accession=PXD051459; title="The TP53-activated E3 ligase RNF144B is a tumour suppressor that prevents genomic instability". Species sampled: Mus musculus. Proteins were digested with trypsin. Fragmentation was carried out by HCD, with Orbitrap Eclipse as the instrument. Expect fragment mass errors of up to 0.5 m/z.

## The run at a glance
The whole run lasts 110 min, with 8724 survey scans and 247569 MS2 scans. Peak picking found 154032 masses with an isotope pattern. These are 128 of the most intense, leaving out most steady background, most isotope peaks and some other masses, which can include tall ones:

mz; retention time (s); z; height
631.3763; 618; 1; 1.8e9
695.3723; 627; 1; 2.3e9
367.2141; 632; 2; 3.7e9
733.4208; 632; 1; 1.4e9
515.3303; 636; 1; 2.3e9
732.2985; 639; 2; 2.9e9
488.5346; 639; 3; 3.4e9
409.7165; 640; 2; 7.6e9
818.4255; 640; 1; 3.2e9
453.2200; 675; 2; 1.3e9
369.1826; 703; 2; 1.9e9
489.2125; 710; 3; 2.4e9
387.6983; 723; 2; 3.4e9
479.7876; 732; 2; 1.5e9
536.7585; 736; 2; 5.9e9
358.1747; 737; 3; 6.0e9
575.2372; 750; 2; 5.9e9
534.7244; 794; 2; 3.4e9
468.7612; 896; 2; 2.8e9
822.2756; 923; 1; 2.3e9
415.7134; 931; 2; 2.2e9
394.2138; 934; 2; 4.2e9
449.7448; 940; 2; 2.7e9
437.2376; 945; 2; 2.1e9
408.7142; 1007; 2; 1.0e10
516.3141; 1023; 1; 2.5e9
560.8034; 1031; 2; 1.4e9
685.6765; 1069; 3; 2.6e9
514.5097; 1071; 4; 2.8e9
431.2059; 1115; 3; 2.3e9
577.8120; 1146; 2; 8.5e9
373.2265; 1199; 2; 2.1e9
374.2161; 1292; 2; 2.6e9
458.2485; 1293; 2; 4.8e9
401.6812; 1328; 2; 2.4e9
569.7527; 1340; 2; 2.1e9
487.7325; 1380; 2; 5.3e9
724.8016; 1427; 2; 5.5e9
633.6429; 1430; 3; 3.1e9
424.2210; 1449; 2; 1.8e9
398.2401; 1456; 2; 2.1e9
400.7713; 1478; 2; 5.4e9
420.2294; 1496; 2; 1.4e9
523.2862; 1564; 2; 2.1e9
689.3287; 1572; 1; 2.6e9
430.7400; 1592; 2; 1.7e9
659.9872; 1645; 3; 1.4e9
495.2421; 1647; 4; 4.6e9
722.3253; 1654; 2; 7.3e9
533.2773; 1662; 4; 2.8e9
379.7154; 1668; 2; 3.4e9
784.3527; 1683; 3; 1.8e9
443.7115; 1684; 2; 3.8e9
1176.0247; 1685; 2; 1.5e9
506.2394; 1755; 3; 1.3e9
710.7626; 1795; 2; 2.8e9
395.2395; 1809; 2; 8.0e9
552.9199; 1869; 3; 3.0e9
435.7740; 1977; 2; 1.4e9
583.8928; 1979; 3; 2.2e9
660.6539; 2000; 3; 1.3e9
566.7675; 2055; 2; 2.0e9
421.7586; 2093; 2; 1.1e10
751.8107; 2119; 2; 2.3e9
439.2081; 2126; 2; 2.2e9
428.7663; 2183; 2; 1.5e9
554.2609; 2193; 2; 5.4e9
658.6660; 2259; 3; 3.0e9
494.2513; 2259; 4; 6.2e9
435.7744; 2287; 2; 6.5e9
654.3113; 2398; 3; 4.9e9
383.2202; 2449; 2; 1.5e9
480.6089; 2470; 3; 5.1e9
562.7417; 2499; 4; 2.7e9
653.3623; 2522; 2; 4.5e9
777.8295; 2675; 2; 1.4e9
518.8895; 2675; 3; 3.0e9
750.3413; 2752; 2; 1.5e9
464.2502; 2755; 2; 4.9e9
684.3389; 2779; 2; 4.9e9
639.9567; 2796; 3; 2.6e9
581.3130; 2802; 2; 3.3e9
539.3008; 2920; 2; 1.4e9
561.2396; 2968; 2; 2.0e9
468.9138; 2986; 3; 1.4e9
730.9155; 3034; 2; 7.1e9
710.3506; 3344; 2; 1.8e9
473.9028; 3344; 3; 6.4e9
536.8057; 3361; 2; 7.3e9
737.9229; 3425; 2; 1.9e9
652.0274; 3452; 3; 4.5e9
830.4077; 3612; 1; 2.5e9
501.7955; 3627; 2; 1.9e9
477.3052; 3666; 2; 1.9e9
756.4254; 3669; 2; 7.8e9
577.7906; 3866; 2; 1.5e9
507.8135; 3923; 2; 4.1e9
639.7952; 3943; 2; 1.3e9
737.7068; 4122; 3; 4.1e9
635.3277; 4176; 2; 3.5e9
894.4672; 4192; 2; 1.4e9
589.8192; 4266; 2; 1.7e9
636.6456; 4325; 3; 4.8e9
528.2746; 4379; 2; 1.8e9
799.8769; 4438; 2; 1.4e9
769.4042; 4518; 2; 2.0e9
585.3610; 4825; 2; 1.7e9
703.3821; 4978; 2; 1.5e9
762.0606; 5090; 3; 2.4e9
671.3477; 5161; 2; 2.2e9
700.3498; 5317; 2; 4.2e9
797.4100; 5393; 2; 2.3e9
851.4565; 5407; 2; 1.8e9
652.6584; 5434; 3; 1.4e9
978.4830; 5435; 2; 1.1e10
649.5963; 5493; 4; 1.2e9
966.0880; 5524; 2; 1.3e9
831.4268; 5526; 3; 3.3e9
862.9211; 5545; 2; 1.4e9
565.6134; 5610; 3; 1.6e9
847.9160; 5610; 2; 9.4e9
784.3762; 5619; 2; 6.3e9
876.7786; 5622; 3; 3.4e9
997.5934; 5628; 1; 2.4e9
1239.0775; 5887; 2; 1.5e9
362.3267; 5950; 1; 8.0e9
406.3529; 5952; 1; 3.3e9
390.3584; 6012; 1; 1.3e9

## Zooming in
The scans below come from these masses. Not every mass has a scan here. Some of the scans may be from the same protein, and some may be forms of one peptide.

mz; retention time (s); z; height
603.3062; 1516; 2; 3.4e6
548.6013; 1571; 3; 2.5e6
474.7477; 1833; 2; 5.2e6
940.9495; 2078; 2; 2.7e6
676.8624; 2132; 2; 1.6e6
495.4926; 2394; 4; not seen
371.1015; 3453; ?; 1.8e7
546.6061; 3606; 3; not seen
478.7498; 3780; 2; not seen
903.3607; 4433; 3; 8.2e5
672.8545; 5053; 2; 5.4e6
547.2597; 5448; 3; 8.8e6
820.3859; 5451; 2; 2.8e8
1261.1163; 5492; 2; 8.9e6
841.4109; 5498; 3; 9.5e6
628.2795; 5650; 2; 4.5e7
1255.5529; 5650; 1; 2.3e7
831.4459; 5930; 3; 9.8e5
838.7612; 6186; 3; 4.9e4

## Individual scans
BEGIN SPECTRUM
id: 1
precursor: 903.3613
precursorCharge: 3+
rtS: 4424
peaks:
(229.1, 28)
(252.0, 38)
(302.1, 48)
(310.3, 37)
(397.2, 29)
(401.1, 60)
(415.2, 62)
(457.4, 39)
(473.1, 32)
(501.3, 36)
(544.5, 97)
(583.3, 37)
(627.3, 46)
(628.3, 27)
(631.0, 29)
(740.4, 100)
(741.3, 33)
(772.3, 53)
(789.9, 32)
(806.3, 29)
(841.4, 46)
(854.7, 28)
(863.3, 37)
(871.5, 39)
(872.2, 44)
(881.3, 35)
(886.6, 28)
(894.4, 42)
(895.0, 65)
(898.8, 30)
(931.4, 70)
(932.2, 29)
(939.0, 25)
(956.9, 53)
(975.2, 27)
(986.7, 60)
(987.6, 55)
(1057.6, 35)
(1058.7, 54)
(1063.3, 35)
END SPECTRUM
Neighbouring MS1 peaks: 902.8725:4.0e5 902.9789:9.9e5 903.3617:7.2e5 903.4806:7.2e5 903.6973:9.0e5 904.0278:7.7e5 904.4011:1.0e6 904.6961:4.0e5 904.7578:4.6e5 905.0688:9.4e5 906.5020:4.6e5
Peak identities:
229.1 → y3++
252.0 → b2
310.3 → y2
397.2 → b3-H2O
415.2 → b3
457.4 → y3
544.5 → y4
627.3 → b5
740.4 → b6
741.3 → b6 M+1
772.3 → y6
841.4 → b7
1063.3 → y8
Call: HNYPDLTDQDC[Carbamidomethyl]NGDMC[Carbamidomethyl]N[Deamidated]LSFYK
Confidence: 50%
Alternatives: HNYPDLTDQDC[Carbamidomethyl]N[Deamidated]GDMC[Carbamidomethyl]NLSFYK, probability 45%
The doubt is over which residue is modified.

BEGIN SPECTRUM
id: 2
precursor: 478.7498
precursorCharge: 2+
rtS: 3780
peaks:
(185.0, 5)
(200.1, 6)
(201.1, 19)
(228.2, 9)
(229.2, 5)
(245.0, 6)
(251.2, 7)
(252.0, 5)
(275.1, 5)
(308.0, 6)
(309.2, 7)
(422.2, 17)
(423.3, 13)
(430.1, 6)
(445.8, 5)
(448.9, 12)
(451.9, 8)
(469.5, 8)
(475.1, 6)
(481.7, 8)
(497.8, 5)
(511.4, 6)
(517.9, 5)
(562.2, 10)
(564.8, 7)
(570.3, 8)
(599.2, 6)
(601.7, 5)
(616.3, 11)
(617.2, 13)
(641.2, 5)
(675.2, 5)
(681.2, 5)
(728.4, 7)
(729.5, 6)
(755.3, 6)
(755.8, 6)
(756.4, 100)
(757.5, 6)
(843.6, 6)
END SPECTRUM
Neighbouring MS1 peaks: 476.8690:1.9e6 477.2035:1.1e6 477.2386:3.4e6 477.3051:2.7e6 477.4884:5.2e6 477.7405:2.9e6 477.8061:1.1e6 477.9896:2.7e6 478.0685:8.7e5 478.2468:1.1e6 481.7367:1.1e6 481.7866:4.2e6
Peak identities:
201.1 → b2
641.2 → y6
728.4 → b7
756.4 → y7
757.5 → y7 M+1
Call: VTDSDLPLP
Confidence: 35%
Alternatives: anything else, probability 65%

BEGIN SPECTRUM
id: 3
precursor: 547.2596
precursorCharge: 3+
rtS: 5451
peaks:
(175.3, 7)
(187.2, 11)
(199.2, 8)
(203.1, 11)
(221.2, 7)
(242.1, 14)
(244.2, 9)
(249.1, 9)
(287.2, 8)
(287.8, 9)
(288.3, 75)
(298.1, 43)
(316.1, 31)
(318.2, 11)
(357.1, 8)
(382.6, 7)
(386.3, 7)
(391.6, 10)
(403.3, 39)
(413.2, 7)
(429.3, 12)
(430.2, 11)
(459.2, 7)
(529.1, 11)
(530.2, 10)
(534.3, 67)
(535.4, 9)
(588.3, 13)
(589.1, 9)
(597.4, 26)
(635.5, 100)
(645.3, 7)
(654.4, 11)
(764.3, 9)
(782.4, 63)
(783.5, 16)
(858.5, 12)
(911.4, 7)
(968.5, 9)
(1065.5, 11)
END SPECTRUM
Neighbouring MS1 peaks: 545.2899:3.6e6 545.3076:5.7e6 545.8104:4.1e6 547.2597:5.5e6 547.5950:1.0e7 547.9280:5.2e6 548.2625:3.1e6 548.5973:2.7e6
Peak identities:
175.3 → y1
203.1 → b2
288.3 → y2
298.1 → b3-H2O
316.1 → b3
318.2 → y5++
386.3 → y3-NH3
403.3 → y3
429.3 → b4
534.3 → y4
535.4 → y4 M+1
597.4 → y10-H2O++
635.5 → y5
764.3 → y6-H2O
782.4 → y6
783.5 → y6 M+1
858.5 → b8
911.4 → y7
968.5 → y8
1065.5 → y9-H2O
Call: DSLLQDGEFTMDLR
Confidence: 99%

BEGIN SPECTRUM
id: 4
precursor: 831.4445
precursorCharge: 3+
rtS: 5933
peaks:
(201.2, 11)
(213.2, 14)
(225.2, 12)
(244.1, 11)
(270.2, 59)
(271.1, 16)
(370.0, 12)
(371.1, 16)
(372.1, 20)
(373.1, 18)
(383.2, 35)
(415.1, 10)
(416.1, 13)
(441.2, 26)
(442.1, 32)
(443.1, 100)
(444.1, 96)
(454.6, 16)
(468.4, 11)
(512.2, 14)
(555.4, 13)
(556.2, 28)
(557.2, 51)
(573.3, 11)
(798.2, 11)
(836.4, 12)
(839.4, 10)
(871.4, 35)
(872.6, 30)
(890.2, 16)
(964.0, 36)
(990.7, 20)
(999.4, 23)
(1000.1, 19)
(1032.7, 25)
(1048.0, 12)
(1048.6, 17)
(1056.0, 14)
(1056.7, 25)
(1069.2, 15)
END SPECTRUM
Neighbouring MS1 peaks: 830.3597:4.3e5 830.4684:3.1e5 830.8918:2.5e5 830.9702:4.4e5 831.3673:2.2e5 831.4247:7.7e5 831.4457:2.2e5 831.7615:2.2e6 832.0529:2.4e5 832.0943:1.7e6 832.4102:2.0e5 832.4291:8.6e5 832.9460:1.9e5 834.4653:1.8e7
Peak identities: none made
Call: not identified

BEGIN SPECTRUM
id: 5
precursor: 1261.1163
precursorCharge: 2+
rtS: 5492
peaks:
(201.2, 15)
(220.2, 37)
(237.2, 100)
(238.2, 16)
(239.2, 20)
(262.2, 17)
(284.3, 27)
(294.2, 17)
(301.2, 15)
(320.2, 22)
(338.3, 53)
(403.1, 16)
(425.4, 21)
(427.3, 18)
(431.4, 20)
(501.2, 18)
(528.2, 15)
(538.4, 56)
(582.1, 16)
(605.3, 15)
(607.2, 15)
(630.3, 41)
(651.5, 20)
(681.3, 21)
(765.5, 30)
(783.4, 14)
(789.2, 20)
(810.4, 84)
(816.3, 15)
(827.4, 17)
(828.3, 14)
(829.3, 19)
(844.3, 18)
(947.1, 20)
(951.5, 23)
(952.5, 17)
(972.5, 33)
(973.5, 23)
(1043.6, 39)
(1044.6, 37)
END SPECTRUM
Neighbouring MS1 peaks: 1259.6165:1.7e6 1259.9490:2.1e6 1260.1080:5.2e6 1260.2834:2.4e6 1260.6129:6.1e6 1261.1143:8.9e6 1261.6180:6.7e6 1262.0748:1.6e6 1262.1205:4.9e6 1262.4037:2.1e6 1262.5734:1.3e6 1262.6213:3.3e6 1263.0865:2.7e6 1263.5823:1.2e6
Peak identities:
237.2 → b2
262.2 → y2
320.2 → b3-H2O
338.3 → b3
425.4 → y3
538.4 → y4
651.5 → y5
681.3 → b6
765.5 → y6
844.3 → b7
951.5 → y7
952.5 → y7 M+1
972.5 → b8
973.5 → b8 M+1
1043.6 → b9
Call: VHTVEDYQAIVDAEWNILYDK
Confidence: 99%

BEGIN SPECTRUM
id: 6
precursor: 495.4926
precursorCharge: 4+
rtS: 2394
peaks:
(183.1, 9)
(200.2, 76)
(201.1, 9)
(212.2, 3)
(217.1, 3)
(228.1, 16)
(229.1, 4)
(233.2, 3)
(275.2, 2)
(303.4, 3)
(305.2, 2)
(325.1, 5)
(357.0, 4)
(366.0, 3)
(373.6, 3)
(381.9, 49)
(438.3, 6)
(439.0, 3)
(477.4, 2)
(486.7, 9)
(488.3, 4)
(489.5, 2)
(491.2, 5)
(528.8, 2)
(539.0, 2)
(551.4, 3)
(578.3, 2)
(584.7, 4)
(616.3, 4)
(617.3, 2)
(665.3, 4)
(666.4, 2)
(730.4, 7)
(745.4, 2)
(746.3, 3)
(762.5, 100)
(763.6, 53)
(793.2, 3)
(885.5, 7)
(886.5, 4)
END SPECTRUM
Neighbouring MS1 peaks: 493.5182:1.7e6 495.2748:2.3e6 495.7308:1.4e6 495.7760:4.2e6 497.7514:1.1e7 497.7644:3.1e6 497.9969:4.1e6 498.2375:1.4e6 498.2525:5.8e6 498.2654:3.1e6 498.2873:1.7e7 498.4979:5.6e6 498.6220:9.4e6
Peak identities:
183.1 → b2-NH3
200.2 → b2
275.2 → y2
381.9 → y6++
616.3 → y5-NH3
617.3 → y5-NH3 M+1
745.4 → y6-NH3
762.5 → y6
763.6 → y6 M+1
Call: QAYRQVEDGGLEEQTQK
Confidence: 85%
Alternatives: anything else, probability 15%

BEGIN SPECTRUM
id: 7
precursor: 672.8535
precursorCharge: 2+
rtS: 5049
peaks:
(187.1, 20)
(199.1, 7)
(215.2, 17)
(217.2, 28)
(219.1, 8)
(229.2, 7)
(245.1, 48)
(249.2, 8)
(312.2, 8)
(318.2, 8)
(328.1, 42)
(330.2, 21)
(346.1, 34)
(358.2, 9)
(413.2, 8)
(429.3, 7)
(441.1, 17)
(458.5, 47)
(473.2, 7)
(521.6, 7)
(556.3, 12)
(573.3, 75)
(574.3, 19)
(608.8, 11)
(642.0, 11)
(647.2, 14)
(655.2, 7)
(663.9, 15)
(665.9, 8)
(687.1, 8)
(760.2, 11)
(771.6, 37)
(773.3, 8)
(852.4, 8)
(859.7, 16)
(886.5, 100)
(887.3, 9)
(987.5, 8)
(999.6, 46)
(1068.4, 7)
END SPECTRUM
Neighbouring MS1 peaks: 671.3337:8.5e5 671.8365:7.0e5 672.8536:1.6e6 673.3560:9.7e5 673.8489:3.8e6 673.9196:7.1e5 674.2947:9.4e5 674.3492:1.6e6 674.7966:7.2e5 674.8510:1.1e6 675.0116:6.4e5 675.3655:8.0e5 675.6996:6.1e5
Peak identities:
217.2 → a2
245.1 → b2
318.2 → a3
328.1 → b3-H2O
346.1 → b3
441.1 → b4-H2O
458.5 → y4
556.3 → y5-NH3 or b5-H2O
573.3 → y5
574.3 → b5
655.2 → b6-H2O
663.9 → precursor-H2O++
771.6 → y7
886.5 → y8
999.6 → y9
Call: DETLDVVN[Deamidated]GLLR
Confidence: 99%

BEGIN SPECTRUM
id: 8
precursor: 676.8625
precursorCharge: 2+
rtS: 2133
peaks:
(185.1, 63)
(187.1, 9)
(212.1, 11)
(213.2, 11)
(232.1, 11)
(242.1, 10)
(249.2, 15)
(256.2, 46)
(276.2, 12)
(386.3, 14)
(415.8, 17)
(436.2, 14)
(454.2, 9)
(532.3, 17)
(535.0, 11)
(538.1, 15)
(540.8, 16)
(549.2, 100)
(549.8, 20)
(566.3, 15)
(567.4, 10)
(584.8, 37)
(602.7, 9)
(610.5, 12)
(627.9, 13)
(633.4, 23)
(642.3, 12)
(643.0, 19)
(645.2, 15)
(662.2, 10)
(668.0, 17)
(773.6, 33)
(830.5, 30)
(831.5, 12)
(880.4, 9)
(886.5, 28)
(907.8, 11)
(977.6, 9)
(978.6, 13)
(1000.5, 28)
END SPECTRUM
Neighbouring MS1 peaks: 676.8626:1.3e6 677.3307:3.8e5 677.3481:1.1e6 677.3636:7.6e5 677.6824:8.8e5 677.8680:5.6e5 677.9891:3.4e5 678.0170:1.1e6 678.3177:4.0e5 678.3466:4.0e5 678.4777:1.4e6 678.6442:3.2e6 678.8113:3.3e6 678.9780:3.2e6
Peak identities:
185.1 → b2
256.2 → b3
276.2 → y2
386.3 → y3-H2O
532.3 → y4
549.2 → y9++
584.8 → y10++
633.4 → y11++
668.0 → precursor-H2O++
773.6 → y6
886.5 → y7
1000.5 → y8
Call: SPAPNIQLQQEK
Confidence: 99%

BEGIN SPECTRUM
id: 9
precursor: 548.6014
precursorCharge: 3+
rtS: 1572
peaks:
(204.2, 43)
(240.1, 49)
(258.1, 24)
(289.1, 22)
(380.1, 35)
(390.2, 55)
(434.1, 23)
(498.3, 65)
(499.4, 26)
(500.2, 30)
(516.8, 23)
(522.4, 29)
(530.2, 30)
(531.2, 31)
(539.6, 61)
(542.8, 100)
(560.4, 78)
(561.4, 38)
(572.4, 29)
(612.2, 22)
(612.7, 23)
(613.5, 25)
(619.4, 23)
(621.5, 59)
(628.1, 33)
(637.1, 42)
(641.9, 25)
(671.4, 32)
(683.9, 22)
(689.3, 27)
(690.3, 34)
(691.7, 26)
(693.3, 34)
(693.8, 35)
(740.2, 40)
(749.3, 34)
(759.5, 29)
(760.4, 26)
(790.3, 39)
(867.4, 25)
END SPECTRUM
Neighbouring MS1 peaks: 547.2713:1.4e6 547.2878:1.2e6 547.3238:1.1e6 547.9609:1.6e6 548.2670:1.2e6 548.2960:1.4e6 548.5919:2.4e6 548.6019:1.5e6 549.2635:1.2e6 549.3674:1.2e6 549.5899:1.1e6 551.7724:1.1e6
Peak identities:
204.2 → y2
240.1 → b2-H2O
258.1 → b2
390.2 → y4
500.2 → b4
560.4 → y6
561.4 → y6 M+1
572.4 → y11++
619.4 → b5-H2O
637.1 → y12++
690.3 → b6-H2O
693.8 → y13++
749.3 → b14++
Call: EQLEHAC[Carbamidomethyl]SQGISVGK at M+1
Confidence: 98%

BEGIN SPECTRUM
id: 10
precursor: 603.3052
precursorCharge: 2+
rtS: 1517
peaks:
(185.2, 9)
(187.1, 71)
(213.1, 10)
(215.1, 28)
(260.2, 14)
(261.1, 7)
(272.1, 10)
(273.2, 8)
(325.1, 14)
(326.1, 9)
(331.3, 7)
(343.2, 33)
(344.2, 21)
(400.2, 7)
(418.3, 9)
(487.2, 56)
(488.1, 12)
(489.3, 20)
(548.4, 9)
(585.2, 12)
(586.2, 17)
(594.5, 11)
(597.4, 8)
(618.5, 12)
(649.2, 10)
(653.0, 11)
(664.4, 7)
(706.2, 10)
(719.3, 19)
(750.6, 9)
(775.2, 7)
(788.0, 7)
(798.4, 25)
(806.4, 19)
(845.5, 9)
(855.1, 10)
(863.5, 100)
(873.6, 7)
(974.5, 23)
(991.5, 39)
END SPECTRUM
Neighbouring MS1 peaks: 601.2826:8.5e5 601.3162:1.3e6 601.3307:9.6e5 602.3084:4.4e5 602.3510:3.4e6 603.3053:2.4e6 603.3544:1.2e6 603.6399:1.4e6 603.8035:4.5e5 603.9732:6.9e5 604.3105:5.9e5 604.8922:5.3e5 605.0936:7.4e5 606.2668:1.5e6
Peak identities:
187.1 → a2
215.1 → b2
260.2 → y2
325.1 → b3-H2O
331.3 → y3
343.2 → b3
400.2 → b4
418.3 → y4
487.2 → b5
488.1 → b5 M+1
489.3 → y5
594.5 → precursor-H2O++
618.5 → y6
719.3 → y7
806.4 → y8
845.5 → y9-H2O
863.5 → y9
974.5 → y10-NH3
991.5 → y10
Call: DVQGSTEASAIK
Confidence: 99%

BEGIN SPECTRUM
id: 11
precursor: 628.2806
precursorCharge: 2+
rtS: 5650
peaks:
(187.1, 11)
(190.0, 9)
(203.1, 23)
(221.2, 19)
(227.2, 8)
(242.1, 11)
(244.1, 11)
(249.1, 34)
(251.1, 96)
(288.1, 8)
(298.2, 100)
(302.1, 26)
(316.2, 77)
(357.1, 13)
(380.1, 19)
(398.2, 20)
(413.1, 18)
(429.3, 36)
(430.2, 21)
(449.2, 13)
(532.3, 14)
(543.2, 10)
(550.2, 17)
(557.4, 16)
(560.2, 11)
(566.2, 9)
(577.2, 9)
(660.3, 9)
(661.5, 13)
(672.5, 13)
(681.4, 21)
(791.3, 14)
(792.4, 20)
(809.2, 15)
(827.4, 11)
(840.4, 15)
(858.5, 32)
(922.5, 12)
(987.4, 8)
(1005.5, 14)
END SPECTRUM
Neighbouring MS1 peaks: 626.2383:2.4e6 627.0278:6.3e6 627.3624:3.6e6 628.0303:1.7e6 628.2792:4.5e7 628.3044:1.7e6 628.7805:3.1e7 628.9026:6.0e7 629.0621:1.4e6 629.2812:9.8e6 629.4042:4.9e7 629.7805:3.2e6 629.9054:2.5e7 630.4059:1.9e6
Against scan 3, the neutral mass is about 384.21 Da lighter. Shared peaks include that scan's b2, b3, b4 and b8. Moved by the same mass: that scan's y5 to 251.1 (y2 here), y6 to 398.2 (y3 here).
Peak identities:
203.1 → b2
251.1 → y2
288.1 → a3
298.2 → b3-H2O
316.2 → b3
398.2 → y3
429.3 → b4
557.4 → b5
566.2 → y5-H2O
672.5 → b6
827.4 → y7
840.4 → b8-H2O
858.5 → b8
922.5 → y8-H2O
987.4 → b9-H2O
1005.5 → b9
Call: DSLLQDGEFTM
Confidence: 99%

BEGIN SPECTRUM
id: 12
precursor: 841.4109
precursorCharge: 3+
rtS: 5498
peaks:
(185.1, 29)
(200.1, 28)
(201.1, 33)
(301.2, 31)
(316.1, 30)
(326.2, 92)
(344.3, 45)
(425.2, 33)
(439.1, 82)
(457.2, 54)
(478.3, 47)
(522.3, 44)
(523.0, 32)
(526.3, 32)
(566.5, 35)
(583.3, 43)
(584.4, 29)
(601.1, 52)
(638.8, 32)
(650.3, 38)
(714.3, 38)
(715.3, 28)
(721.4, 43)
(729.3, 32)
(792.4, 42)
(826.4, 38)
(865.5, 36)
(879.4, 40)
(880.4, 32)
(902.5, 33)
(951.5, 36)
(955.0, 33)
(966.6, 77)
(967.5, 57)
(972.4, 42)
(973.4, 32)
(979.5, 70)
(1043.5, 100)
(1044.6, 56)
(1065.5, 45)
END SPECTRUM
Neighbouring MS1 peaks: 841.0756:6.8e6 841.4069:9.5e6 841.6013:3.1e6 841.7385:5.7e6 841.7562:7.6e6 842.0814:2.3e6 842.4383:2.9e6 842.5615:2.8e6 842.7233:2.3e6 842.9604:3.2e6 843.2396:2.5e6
Peak identities: none made
Call: no reliable match

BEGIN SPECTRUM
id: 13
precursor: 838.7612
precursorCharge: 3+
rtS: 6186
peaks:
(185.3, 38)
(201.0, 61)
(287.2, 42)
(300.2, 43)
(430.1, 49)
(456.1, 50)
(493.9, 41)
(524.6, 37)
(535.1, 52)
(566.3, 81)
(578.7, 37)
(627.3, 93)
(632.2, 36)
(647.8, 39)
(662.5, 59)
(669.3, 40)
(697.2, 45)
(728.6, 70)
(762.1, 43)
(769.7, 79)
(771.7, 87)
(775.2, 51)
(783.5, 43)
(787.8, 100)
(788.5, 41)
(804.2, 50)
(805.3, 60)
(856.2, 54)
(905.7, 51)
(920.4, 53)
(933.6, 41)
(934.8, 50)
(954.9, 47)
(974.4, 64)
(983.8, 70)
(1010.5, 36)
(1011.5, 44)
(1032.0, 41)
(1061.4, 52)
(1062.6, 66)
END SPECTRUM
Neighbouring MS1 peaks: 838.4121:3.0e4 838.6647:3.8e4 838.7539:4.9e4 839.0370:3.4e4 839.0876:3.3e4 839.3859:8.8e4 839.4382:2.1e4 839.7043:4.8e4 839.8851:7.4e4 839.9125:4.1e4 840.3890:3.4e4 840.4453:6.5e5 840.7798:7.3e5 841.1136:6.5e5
Peak identities: none made
Call: unassigned

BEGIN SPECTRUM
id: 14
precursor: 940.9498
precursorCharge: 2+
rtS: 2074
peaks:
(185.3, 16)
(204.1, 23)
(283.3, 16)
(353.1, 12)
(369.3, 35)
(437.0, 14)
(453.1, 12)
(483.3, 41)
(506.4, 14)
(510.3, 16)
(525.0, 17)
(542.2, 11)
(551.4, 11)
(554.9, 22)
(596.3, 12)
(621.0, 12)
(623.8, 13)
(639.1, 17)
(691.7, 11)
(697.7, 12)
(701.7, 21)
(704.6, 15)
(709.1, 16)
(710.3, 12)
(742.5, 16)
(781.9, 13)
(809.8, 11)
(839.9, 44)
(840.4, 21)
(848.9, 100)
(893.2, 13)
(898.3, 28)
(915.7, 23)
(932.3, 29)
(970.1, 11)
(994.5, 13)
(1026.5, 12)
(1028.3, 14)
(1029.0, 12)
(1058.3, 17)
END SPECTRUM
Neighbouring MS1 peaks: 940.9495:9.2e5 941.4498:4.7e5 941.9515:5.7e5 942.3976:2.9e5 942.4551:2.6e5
Peak identities:
353.1 → b4
369.3 → y3
483.3 → y4
596.3 → y5
639.1 → b7
709.1 → b8-NH3
839.9 → y16-H2O++
848.9 → y16++
898.3 → y8
1058.3 → y9
Call: PSPANTASPC[Carbamidomethyl]TSNINPPR
Confidence: 99%

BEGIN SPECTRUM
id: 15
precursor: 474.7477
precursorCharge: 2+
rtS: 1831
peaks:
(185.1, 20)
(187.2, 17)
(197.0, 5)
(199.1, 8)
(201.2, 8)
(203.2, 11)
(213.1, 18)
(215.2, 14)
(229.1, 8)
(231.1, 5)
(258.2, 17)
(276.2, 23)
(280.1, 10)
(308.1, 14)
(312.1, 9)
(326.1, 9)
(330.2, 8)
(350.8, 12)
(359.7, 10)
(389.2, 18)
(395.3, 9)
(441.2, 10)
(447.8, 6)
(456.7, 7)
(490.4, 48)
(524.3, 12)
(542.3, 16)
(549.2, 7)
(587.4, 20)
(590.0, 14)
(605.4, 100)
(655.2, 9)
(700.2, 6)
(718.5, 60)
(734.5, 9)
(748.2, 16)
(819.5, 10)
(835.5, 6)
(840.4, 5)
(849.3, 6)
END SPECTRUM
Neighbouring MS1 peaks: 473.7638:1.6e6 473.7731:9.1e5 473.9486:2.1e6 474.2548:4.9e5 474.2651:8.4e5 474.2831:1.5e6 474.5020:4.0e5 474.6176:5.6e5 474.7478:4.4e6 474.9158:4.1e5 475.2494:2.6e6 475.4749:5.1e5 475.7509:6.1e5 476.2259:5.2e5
Peak identities:
203.2 → a2
213.1 → b2-H2O
231.1 → b2
258.2 → y2-H2O
276.2 → y2
389.2 → y3
441.2 → b4-H2O
490.4 → y4
542.3 → b5-H2O
587.4 → y5-H2O
605.4 → y5
718.5 → y6
819.5 → y7
Call: ETLDTLEK
Confidence: 98%

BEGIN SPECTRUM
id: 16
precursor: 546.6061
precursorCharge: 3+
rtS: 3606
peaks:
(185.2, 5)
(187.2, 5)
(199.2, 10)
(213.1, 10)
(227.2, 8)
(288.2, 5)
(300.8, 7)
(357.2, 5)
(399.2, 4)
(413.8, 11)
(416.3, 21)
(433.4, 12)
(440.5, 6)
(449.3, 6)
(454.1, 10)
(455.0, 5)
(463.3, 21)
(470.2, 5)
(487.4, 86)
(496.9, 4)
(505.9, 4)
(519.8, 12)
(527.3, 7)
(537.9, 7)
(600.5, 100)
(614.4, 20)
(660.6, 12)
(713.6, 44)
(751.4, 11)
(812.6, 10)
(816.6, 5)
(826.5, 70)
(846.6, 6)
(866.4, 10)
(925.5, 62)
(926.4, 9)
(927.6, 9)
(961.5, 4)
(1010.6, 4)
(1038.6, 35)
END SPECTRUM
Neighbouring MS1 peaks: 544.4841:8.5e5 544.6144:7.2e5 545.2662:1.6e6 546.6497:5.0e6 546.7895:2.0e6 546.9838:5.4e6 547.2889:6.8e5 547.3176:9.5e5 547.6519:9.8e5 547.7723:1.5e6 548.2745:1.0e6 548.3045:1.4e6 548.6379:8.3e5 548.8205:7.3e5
Peak identities:
227.2 → b2-H2O
413.8 → b7++
463.3 → y8++ or b8++
487.4 → b4
519.8 → y9++
600.5 → b5
713.6 → b6 or y6
812.6 → y7
826.5 → b7
925.5 → y8 or b8
1038.6 → y9
Call: DEQNLLLVHTPDM[Oxidation]P
Confidence: 70%
Alternatives: anything else, probability 30%

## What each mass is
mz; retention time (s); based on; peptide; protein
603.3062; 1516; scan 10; DVQGSTEASAIK; Pdia4
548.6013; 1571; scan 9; EQLEHAC[Carbamidomethyl]SQGISVGK at M+1; Cdc42bpg
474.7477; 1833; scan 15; ETLDTLEK; Nrdc
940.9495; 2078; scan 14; PSPANTASPC[Carbamidomethyl]TSNINPPR; Larp4
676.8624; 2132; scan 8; SPAPNIQLQQEK; Cdc42bpg
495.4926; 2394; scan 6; QAYRQVEDGGLEEQTQK; Micall1
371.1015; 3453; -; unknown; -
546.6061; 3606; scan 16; DEQNLLLVHTPDM[Oxidation]P (uncertain); Eral1, if the peptide is right
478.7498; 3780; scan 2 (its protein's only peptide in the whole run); VTDSDLPLP (only a guess); Transmembrane protein C1orf162 homolog (Q3U7U4), if the peptide is right (rests on one peptide)
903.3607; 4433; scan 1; HNYPDLTDQDC[Carbamidomethyl]NGDMC[Carbamidomethyl]N[Deamidated]LSFYK (site uncertain); Ogfr
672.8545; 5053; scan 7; DETLDVVN[Deamidated]GLLR; Nt5c3b
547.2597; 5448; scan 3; DSLLQDGEFTMDLR; Pfn1
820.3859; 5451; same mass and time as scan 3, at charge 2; DSLLQDGEFTMDLR; Pfn1
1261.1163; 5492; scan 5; VHTVEDYQAIVDAEWNILYDK; Cct7
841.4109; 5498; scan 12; unknown; -
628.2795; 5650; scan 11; DSLLQDGEFTM; Pfn1
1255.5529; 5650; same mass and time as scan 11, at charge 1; DSLLQDGEFTM; Pfn1
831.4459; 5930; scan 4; unknown; -
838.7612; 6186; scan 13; unknown; -

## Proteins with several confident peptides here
- Scans 3 and 11: 2 peptides of Profilin-1 (Pfn1, P62962). These scans cover residues 76-89 of its 140 residues.
- Scans 8 and 9: 2 peptides of Serine/threonine-protein kinase MRCK gamma (Cdc42bpg, Q80UW5). These scans cover residues 481-492 and 616-630 of its 1551 residues.